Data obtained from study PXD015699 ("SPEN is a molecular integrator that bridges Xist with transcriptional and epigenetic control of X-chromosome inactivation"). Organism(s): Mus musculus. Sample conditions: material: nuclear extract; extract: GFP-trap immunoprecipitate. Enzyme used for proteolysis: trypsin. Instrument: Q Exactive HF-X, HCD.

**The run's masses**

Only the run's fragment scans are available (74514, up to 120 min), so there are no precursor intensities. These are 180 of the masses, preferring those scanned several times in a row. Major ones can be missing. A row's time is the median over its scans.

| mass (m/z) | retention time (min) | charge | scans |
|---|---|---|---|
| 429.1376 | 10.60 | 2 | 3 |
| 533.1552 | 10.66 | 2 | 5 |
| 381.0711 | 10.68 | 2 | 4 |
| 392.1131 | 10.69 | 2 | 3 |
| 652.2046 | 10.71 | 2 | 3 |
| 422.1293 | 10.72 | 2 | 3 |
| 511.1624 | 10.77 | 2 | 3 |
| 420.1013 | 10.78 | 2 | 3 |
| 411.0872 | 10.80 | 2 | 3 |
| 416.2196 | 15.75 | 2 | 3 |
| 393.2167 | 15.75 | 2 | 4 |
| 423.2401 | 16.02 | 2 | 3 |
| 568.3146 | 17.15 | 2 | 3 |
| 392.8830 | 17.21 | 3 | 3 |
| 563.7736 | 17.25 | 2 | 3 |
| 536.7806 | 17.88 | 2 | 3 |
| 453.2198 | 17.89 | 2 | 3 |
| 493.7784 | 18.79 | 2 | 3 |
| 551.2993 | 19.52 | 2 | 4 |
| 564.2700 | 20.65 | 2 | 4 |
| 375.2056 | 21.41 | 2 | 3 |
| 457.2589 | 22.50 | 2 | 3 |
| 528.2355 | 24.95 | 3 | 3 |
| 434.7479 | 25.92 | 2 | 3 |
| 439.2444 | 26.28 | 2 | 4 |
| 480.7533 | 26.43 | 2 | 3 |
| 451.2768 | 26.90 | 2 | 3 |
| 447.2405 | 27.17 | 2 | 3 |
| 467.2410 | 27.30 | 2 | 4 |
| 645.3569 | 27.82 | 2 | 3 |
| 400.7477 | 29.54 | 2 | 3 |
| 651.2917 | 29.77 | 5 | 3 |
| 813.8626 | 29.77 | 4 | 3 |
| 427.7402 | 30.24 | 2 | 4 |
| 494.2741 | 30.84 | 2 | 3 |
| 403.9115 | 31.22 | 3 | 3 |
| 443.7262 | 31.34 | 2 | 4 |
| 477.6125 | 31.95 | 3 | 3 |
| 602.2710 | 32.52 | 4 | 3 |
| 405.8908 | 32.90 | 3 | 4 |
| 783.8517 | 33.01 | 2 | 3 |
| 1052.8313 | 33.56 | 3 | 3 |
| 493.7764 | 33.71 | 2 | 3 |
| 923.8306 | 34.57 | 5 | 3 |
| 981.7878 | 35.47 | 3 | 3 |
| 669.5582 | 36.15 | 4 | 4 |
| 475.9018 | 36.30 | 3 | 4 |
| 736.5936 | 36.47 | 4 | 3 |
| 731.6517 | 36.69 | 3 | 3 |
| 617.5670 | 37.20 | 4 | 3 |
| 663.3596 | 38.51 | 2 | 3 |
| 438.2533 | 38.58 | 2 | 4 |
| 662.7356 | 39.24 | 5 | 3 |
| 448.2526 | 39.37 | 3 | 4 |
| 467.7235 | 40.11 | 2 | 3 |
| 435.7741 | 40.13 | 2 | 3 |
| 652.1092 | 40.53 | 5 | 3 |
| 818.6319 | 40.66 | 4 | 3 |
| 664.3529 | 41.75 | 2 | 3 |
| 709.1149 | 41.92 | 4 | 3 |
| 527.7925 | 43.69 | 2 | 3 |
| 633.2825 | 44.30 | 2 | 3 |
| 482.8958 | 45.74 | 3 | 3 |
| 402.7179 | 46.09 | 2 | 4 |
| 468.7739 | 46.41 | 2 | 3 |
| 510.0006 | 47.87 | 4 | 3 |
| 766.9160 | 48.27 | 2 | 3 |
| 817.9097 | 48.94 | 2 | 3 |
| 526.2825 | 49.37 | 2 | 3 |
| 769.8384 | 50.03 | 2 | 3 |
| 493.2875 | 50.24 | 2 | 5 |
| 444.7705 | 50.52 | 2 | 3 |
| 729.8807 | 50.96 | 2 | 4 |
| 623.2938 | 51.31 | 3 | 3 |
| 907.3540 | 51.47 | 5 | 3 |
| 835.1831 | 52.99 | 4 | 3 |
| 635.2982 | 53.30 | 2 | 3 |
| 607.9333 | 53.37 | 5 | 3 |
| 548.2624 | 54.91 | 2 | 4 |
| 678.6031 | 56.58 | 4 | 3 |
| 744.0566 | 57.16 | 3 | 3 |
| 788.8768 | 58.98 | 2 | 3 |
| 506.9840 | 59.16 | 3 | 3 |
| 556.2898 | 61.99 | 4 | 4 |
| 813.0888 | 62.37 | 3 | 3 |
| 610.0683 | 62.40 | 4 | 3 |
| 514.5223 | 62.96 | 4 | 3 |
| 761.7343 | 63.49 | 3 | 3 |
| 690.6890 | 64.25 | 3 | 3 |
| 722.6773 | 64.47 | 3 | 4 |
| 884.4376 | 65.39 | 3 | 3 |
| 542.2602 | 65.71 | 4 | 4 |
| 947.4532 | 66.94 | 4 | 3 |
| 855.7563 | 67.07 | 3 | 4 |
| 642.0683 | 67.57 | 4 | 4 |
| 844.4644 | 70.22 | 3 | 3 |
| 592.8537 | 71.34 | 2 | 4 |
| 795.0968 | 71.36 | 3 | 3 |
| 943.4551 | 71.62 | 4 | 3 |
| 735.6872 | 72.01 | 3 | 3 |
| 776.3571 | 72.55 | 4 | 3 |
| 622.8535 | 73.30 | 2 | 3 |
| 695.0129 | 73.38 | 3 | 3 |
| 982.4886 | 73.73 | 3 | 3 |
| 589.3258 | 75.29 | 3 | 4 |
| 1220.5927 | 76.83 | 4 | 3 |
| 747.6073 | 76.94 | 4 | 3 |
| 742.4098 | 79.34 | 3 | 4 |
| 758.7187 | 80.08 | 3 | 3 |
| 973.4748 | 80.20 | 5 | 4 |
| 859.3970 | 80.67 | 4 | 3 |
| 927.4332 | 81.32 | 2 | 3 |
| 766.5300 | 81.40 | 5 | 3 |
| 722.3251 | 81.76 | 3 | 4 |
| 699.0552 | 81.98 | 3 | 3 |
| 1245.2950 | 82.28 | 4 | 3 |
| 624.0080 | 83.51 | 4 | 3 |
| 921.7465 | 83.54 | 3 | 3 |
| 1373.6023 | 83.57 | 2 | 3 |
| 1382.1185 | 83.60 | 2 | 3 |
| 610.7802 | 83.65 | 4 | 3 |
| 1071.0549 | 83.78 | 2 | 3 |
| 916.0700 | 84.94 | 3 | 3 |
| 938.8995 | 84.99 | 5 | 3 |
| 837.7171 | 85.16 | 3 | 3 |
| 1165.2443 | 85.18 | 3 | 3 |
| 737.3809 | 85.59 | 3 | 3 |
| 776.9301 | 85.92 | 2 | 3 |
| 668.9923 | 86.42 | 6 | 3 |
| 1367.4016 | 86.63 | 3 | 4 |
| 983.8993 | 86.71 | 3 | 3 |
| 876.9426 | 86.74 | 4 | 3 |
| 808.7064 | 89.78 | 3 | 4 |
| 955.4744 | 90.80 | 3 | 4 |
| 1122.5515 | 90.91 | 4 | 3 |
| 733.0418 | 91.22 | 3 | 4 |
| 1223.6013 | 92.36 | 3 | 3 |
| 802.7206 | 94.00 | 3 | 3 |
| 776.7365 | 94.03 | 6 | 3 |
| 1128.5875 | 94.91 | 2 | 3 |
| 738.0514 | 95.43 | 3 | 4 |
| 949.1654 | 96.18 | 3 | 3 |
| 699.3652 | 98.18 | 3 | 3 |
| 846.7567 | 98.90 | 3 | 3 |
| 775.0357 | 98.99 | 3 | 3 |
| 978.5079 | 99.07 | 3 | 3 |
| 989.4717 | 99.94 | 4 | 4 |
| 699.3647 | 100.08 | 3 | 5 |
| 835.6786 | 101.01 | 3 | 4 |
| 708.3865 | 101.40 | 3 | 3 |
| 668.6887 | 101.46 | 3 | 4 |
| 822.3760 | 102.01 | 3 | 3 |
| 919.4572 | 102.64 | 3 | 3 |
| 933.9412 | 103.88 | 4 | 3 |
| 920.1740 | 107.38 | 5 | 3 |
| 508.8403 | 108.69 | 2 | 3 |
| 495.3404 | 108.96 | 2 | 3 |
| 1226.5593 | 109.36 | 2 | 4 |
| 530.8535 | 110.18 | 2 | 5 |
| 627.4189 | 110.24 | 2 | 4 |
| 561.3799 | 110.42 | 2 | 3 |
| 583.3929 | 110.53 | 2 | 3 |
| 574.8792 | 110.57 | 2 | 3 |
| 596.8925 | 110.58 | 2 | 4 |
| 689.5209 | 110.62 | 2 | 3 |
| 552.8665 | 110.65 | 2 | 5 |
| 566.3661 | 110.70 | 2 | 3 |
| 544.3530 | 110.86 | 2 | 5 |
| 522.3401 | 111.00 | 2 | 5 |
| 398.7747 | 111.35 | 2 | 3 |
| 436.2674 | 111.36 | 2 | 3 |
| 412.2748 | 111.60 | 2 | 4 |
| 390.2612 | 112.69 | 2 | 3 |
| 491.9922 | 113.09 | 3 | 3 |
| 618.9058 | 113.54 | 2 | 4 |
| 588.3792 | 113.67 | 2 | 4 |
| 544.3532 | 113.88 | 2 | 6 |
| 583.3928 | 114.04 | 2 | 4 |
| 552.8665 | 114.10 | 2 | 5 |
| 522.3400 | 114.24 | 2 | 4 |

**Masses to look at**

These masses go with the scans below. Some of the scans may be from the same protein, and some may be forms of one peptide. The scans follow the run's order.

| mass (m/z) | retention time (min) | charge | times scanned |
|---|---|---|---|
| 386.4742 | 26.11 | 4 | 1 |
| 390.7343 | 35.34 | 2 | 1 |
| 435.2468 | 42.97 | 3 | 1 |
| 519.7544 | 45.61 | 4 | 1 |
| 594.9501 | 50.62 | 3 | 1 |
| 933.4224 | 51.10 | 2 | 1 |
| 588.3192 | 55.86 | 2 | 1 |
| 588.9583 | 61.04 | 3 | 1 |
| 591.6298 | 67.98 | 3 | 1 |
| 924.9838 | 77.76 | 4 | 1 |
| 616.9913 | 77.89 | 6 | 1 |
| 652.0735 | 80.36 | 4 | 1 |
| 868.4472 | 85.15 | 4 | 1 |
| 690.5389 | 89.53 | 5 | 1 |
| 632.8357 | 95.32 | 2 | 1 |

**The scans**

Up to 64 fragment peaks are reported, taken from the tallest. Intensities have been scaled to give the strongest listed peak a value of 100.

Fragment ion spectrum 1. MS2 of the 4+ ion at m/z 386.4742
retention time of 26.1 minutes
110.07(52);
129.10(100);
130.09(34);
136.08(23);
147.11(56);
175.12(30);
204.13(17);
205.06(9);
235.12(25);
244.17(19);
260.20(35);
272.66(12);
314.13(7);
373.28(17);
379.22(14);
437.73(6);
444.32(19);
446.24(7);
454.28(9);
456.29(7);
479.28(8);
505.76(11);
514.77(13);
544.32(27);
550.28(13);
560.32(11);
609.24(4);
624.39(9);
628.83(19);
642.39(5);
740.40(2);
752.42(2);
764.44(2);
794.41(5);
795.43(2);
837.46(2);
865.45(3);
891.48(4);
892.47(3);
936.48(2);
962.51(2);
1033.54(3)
Sequence: HPKEPREPGAALLK
Confidence: 99%
Peak labels:
- 147.11: y1
- 260.20: y2
- 373.28: y3
- 444.32: y4
- 235.12: b2
- 437.73: b7^2+
- 514.77: b9^2+
- 550.28: b10^2+
- 129.10: y1-18
- 130.09: y1-17
- 505.76: b9-18^2+
- 110.07: imm(H)

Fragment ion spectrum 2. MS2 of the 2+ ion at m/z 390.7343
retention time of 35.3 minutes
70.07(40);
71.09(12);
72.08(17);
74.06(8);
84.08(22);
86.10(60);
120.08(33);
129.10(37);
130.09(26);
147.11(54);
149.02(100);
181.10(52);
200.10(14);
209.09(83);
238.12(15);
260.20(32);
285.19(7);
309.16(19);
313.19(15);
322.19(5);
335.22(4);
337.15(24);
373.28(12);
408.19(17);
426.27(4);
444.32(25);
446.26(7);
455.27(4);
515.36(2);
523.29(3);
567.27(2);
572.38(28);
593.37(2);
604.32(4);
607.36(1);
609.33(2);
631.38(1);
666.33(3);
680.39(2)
Against scan 1, the neutral mass is about 762.41 Da lighter. Recurring here: scan 1's y1, y2, y3 and y4.
Sequence: (pyro)-EPGAALLK
Confidence: 90%
Peak labels:
- 147.11: y1
- 260.20: y2
- 373.28: y3
- 444.32: y4
- 515.36: y5
- 572.38: y6
- 335.22: y7^2+
- 209.09: b2
- 337.15: b4
- 408.19: b5
- 129.10: y1-18
- 130.09: y1-17
- 181.10: a2
- 238.12: a3
- 309.16: a4
- 200.10: int GAA
- 313.19: int GAAL
- 70.07: imm(P)
- 84.08: imm(K-17)
- 86.10: imm(L/I)

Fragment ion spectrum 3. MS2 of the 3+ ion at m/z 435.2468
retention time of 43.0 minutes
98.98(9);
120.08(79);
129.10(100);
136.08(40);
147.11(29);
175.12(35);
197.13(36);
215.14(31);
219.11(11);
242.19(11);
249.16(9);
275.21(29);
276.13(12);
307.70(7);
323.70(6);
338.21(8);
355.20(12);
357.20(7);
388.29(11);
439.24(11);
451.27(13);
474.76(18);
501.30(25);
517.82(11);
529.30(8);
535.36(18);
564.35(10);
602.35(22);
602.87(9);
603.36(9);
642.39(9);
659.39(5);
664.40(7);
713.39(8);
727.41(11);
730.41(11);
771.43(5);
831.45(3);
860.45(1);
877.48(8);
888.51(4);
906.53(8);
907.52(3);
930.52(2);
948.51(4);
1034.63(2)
Sequence: ELLAFQTPEKK
Confidence: 99%
Peak labels:
- 147.11: y1
- 275.21: y2
- 501.30: y4
- 602.35: y5
- 730.41: y6
- 877.48: y7
- 439.24: y7^2+
- 948.51: y8
- 474.76: y8^2+
- 129.10: y1-18
- 713.39: y6-17
- 357.20: y6-17^2+
- 860.45: y7-17
- 215.14: a2
- 219.11: int AF
- 276.13: int FQ
- 355.20: int PEK
- 120.08: imm(F)

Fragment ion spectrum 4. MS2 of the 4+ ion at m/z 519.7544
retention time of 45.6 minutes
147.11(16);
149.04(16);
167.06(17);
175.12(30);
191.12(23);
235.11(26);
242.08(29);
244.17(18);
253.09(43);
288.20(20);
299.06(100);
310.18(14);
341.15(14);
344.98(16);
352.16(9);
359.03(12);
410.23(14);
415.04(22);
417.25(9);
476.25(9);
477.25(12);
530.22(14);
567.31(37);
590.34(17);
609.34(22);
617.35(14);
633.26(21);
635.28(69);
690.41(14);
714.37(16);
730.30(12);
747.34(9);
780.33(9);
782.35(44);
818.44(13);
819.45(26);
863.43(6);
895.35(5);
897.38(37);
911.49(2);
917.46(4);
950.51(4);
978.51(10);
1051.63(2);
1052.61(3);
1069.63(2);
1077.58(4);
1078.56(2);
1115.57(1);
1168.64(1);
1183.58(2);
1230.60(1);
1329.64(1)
Sequence: DHVSLMDRYLVHGNEYK
Confidence: 90%
Peak labels:
- 147.11: y1
- 310.18: y2
- 747.34: y6
- 253.09: b2
- 352.16: b3
- 1230.60: b10
- 780.33: b7-18

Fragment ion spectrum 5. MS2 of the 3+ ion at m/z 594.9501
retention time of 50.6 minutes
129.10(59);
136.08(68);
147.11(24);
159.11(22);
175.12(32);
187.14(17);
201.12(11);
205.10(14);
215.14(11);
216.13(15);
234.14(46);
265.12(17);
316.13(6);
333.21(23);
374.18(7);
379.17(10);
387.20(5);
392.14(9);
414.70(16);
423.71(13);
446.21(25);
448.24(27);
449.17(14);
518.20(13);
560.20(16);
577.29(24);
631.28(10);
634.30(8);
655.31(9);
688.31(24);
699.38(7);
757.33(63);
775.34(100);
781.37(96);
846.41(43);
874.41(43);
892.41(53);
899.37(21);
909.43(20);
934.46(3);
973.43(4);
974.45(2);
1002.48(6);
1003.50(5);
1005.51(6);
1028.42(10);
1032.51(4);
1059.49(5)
Sequence: MDRDLGSVQGFEDVSK
Confidence: 99%
Peak labels:
- 147.11: y1
- 234.14: y2
- 333.21: y3
- 448.24: y4
- 577.29: y5
- 781.37: y7
- 909.43: y8
- 518.20: b4
- 631.28: b5
- 688.31: b6
- 775.34: b7
- 874.41: b8
- 1059.49: b10
- 129.10: y1-18
- 216.13: y2-18
- 892.41: y8-17
- 446.21: y8-18^2+
- 757.33: b7-18
- 379.17: b7-18^2+
- 846.41: a8
- 205.10: int GF
- 392.14: int FED
- 449.17: int GFED

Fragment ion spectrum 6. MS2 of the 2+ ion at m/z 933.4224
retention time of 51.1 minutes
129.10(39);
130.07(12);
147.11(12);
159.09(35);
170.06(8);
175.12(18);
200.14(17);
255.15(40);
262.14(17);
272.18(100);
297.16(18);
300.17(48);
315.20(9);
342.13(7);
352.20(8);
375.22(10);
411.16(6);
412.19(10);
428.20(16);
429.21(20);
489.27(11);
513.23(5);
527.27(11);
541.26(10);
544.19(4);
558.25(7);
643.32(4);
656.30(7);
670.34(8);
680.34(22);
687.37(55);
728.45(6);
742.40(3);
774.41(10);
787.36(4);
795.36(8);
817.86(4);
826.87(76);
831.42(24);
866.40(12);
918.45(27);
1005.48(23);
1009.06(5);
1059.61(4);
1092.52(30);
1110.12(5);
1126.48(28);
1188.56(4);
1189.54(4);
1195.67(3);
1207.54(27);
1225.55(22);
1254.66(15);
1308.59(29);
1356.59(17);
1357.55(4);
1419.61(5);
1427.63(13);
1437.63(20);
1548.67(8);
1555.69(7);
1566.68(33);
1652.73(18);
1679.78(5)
Sequence: WLEETDSSSGSPTNLDK
Confidence: 99%
Peak labels:
- 147.11: y1
- 262.14: y2
- 375.22: y3
- 489.27: y4
- 687.37: y6
- 774.41: y7
- 831.42: y8
- 918.45: y9
- 1005.48: y10
- 1092.52: y11
- 1207.54: y12
- 1308.59: y13
- 1437.63: y14
- 1566.68: y15
- 300.17: b2
- 429.21: b3
- 558.25: b4
- 129.10: y1-18
- 670.34: y6-17
- 1189.54: y12-18
- 1419.61: y14-18
- 1548.67: y15-18
- 272.18: a2
- 541.26: int PTNLD
- 159.09: imm(W)

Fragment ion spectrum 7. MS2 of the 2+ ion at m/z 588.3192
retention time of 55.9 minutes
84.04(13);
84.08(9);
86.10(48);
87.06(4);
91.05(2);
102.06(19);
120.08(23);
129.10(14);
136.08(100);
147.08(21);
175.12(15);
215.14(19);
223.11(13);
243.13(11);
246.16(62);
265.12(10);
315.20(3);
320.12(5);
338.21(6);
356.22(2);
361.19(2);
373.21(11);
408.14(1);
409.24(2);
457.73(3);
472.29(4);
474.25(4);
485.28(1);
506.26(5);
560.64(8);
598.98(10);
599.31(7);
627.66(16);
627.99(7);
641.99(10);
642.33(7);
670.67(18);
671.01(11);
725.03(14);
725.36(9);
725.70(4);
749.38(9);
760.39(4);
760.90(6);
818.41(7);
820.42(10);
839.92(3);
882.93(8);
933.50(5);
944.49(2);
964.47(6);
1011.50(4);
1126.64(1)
Relative to scan 3, this peptide measures about 128.09 Da lighter. Shifted by that mass: that scan's y4 to 373.21 (y3 here), y5 to 474.25 (y4 here), y7 to 749.38 (y6 here), y8 to 820.42 (y7 here).
Sequence: ELLAFQTPEK
Confidence: 99%
Peak labels:
- 373.21: y3
- 474.25: y4
- 749.38: y6
- 820.42: y7
- 933.50: y8
- 243.13: b2
- 356.22: b3
- 129.10: y1-18
- 338.21: b3-18
- 409.24: b4-18
- 1011.50: b9-18
- 102.06: a1
- 215.14: a2
- 84.04: imm(E-18)
- 84.08: imm(K-17)
- 86.10: imm(L/I)
- 120.08: imm(F)

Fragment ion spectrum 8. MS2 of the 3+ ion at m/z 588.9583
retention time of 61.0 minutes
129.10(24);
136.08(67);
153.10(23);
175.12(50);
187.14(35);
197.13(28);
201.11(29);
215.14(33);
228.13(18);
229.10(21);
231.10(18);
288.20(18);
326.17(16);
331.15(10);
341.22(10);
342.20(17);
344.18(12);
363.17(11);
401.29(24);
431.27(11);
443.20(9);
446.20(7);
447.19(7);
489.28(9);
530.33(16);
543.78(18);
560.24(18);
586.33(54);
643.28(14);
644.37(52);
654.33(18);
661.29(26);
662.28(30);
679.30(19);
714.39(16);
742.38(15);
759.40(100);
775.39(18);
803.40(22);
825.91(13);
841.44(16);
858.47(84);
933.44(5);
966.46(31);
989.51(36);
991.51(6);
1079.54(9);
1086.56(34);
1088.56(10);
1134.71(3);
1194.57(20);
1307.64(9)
Sequence: QAYTNTPMVDNELLR
Confidence: 99%
Peak labels:
- 175.12: y1
- 288.20: y2
- 401.29: y3
- 530.33: y4
- 644.37: y5
- 759.40: y6
- 858.47: y7
- 989.51: y8
- 1086.56: y9
- 543.78: y9^2+
- 363.17: b3
- 679.30: b6
- 742.38: y6-17
- 841.44: y7-17
- 446.20: b4-18
- 447.19: b4-17
- 560.24: b5-18
- 661.29: b6-18
- 662.28: b6-17
- 443.20: int PMVD
- 136.08: imm(Y)
Further peaks fit a co-eluting peptide: LTELLDLYQEDRGAK, 3+, precursor 588.64. Ions: b2 215.14, b3 344.18, y4 431.27, y7 803.40, y8 966.46, y9 1079.54, y10 1194.57

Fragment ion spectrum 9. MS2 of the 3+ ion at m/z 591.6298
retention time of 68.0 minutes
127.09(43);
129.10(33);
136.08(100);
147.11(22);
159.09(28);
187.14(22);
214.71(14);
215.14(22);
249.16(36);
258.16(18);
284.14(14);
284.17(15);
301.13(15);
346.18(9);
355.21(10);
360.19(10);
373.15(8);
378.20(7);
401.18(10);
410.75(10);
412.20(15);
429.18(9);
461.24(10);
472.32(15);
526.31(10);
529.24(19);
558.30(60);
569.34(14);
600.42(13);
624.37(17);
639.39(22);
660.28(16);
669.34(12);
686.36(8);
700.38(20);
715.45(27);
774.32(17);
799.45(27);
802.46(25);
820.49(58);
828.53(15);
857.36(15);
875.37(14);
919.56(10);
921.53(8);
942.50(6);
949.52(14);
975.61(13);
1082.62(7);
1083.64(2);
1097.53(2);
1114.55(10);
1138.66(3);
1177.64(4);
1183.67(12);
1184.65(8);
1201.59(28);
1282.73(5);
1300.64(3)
Sequence: HYLDMNTVLQPWQK
Confidence: 99%
Peak labels:
- 147.11: y1
- 461.24: y3
- 558.30: y4
- 686.36: y5
- 799.45: y6
- 301.13: b2
- 529.24: b4
- 660.28: b5
- 774.32: b6
- 875.37: b7
- 129.10: y1-18
- 669.34: y5-17
- 857.36: b7-18
- 429.18: b7-18^2+
- 412.20: int QPW
- 136.08: imm(Y)
- 159.09: imm(W)

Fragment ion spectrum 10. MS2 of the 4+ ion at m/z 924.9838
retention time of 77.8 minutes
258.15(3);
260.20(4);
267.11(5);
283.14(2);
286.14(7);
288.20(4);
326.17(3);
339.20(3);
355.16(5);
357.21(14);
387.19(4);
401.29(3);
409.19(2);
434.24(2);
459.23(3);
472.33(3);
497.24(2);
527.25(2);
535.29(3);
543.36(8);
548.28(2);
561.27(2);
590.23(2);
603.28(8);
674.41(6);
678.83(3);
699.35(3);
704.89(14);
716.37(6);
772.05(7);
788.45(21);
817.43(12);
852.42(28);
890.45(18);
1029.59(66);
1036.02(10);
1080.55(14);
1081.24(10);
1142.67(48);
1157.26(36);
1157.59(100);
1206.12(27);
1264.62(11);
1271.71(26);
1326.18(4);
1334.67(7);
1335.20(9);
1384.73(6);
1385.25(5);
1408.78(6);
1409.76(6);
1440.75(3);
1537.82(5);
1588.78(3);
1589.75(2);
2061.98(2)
Sequence: VKETCQQLVEKPKDADSLFEHELGALNMAALLR
Confidence: 99%
Peak labels:
- 288.20: y2
- 401.29: y3
- 472.33: y4
- 543.36: y5
- 674.41: y6
- 788.45: y7
- 1029.59: y10
- 1142.67: y11
- 1271.71: y12
- 1408.78: y13
- 704.89: y13^2+
- 1537.82: y14
- 1036.02: y19^2+
- 1157.59: y21^2+
- 1206.12: y22^2+
- 1440.75: y26^2+
- 1157.26: y31^3+
- 357.21: b3
- 561.27: b5
- 409.19: b7^2+
- 1080.55: b19^2+
- 852.42: b22^3+
- 1334.67: b23^2+
- 339.20: b3-18
- 1326.18: b23-17^2+
- 258.15: int KE
- 267.11: int EH
- 387.19: int ADSL
- 527.25: int PKDAD

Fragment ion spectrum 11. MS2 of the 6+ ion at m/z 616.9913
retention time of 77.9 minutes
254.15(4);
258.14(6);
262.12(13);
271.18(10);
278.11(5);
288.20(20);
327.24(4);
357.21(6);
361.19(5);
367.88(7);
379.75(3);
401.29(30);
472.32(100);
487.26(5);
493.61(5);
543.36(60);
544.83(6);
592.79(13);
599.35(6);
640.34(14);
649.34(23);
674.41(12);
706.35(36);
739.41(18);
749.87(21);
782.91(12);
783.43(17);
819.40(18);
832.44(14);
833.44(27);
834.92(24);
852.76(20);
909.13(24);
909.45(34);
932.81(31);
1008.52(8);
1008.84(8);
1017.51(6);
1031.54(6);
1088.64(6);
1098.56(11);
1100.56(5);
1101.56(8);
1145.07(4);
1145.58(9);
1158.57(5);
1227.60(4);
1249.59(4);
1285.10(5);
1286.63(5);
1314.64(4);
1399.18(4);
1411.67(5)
Same neutral mass as scan 10, in a different charge state and at about the same time. Shared peaks include scan 10's b3, y2, y3, y4, y5 and y6.
Sequence: VKETCQQLVEKPKDADSLFEHELGALNMAALLR
Confidence: 90%
Peak labels:
- 288.20: y2
- 401.29: y3
- 472.32: y4
- 543.36: y5
- 674.41: y6
- 357.21: b3
- 1158.57: b10
- 1145.07: b20^2+
- 909.13: b24^3+
- 932.81: b25^3+
- 1008.52: b27^3+
- 271.18: y2-17
- 258.14: int KE
- 1145.58: b20^2+ M+1

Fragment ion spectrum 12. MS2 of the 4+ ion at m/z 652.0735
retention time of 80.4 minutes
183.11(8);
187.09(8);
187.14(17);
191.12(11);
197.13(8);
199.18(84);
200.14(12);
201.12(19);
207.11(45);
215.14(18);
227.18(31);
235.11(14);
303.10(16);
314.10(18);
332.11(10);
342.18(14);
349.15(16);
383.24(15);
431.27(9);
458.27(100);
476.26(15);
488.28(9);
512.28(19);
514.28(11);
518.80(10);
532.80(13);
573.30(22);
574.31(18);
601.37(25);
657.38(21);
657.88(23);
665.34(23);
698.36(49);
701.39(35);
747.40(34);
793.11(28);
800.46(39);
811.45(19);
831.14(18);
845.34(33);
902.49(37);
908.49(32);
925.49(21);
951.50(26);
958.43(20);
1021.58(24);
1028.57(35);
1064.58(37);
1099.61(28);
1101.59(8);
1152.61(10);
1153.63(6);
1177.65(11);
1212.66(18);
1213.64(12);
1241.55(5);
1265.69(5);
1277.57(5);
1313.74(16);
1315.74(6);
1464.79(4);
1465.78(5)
Sequence: WTSLQYEEKEVWTNLWEHVK
Confidence: 90%
Peak labels:
- 383.24: y3
- 512.28: y4
- 698.36: y5
- 811.45: y6
- 925.49: y7
- 1277.57: b10-17
Further peaks fit a co-eluting peptide: ILENLRGGPNIITLADIVKDPVSR, 4+, precursor 651.63. Ions: b2 227.18, y4 458.27, y5 573.30, y6 701.39, y7 800.46, y9 1028.57, b10 1064.58, y10 1099.61, y12 1313.74

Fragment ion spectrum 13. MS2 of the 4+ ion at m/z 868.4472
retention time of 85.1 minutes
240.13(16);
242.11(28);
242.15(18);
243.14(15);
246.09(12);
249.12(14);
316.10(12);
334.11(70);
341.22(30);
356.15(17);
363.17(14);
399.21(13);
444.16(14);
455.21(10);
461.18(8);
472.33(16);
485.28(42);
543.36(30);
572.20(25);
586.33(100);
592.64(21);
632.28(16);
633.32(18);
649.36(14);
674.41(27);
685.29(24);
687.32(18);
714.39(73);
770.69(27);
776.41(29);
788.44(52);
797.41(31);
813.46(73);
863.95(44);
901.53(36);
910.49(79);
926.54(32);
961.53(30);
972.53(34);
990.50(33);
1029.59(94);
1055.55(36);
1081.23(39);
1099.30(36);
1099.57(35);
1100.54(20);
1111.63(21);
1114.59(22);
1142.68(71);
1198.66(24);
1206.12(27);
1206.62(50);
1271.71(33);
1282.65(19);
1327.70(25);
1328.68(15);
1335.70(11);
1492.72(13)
Sequence: ETCQQLVEKPKDADSLFEHELGALNMAALLR isolated at M+1
Confidence: 90%
Peak labels:
- 472.33: y4
- 543.36: y5
- 674.41: y6
- 788.44: y7
- 901.53: y8
- 1029.59: y10
- 1142.68: y11
- 1271.71: y12
- 1206.12: y22^2+
- 334.11: b3
- 316.10: b3-18
- 444.16: b4-18
- 572.20: b5-18
- 685.29: b6-18
- 863.95: parent-17^4+
- 242.15: int LGA
- 341.22: int QLV
- 461.18: int TCQQ
- 1206.62: y22^2+ M+1

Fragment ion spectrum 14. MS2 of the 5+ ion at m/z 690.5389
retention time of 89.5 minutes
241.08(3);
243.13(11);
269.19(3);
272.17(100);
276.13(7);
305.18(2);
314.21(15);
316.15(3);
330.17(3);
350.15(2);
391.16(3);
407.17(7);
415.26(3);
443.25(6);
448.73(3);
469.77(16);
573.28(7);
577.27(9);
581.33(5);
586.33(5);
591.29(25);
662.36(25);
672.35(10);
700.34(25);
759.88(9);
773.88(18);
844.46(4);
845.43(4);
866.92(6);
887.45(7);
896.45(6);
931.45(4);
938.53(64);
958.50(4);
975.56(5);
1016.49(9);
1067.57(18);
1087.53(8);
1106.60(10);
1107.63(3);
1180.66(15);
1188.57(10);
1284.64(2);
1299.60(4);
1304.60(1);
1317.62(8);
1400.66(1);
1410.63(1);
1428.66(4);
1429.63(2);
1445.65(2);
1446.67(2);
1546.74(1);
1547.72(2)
Sequence: LDSLKDSHIFQDFWQETAESLNTLDKDPR
Confidence: 90%
Peak labels:
- 272.17: y2
- 844.46: y7
- 958.50: y8
- 1446.67: y24^2+
- 316.15: b3
- 672.35: b6
- 896.45: b8
- 448.73: b8^2+
- 1284.64: b11
- 700.34: b12^2+
- 1546.74: b13
- 773.88: b13^2+
- 866.92: b14^2+
- 1016.49: y17-18^2+
- 330.17: int ESL
- 391.16: int FQD
Further peaks fit a co-eluting peptide: SLLEPFIYLASK, 2+, precursor 690.89. Ions: y3 305.18, b3 314.21, b4 443.25, y5 581.33, y8 938.53, y9 1067.57, y10 1180.66

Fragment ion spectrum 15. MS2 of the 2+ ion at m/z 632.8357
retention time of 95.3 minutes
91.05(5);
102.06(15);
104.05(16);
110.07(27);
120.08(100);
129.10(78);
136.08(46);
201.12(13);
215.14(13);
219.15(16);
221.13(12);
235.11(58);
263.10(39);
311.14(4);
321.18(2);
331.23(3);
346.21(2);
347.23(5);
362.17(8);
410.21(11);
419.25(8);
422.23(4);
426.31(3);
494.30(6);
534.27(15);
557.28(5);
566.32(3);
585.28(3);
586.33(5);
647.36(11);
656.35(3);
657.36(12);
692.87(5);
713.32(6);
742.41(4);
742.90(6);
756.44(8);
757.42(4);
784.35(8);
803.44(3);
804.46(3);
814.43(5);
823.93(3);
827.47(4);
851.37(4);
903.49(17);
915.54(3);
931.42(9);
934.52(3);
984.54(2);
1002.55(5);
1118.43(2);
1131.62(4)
Sequence: DFVFVYFVTK
Confidence: 99%
Peak labels:
- 347.23: y3
- 494.30: y4
- 657.36: y5
- 756.44: y6
- 903.49: y7
- 1002.55: y8
- 263.10: b2
- 362.17: b3
- 129.10: y1-18
- 1131.62: y9-18
- 566.32: y9-18^2+
- 235.11: a2
- 201.12: int VT
- 311.14: int YF
- 346.21: int VFV
- 410.21: int FVY
- 120.08: imm(F)
- 136.08: imm(Y)

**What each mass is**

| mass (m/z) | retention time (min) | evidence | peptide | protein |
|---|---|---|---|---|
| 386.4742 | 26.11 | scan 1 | HPKEPREPGAALLK | Zc3h13 |
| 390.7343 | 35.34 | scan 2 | (pyro)-EPGAALLK | Zc3h13 |
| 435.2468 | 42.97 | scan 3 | ELLAFQTPEKK | Usp9x |
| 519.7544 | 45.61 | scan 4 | DHVSLMDRYLVHGNEYK | Rnf213 |
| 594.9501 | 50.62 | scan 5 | MDRDLGSVQGFEDVSK | Zc3h13 |
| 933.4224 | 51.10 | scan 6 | WLEETDSSSGSPTNLDK | Pou3f1 |
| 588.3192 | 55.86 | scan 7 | ELLAFQTPEK | Usp9x |
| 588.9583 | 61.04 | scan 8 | QAYTNTPMVDNELLR | Zc3h13 |
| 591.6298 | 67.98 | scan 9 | HYLDMNTVLQPWQK | Rnf213 |
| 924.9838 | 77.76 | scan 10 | VKETCQQLVEKPKDADSLFEHELGALNMAALLR | Zc3h13 |
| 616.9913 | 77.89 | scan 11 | VKETCQQLVEKPKDADSLFEHELGALNMAALLR | Zc3h13 |
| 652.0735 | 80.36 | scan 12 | WTSLQYEEKEVWTNLWEHVK | Rnf213 |
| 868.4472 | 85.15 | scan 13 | ETCQQLVEKPKDADSLFEHELGALNMAALLR isolated at M+1 | Zc3h13 |
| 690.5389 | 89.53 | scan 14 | LDSLKDSHIFQDFWQETAESLNTLDKDPR | Rnf213 |
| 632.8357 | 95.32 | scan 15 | DFVFVYFVTK | Rnf213 |

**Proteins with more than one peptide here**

- Scans 1, 2, 5, 8, 10, 11 and 13: 6 peptides of Zinc finger CCCH domain-containing protein 13 (Zc3h13, E9Q784). These scans cover residues 1478-1493, 1568-1581, 1606-1638 and 1678-1692 of its 1729 residues.
- Scans 3 and 7: 2 peptides of Ubiquitin carboxyl-terminal hydrolase 9X (Usp9x, P70398). These scans cover residues 1436-1446 of its 2559 residues.
- Scans 4, 9, 12, 14 and 15: 5 peptides of E3 ubiquitin-protein ligase RNF213 (Rnf213, E9Q555). These scans cover residues 548-567, 1200-1228, 3131-3144, 3369-3378 and 4265-4281 of its 5148 residues.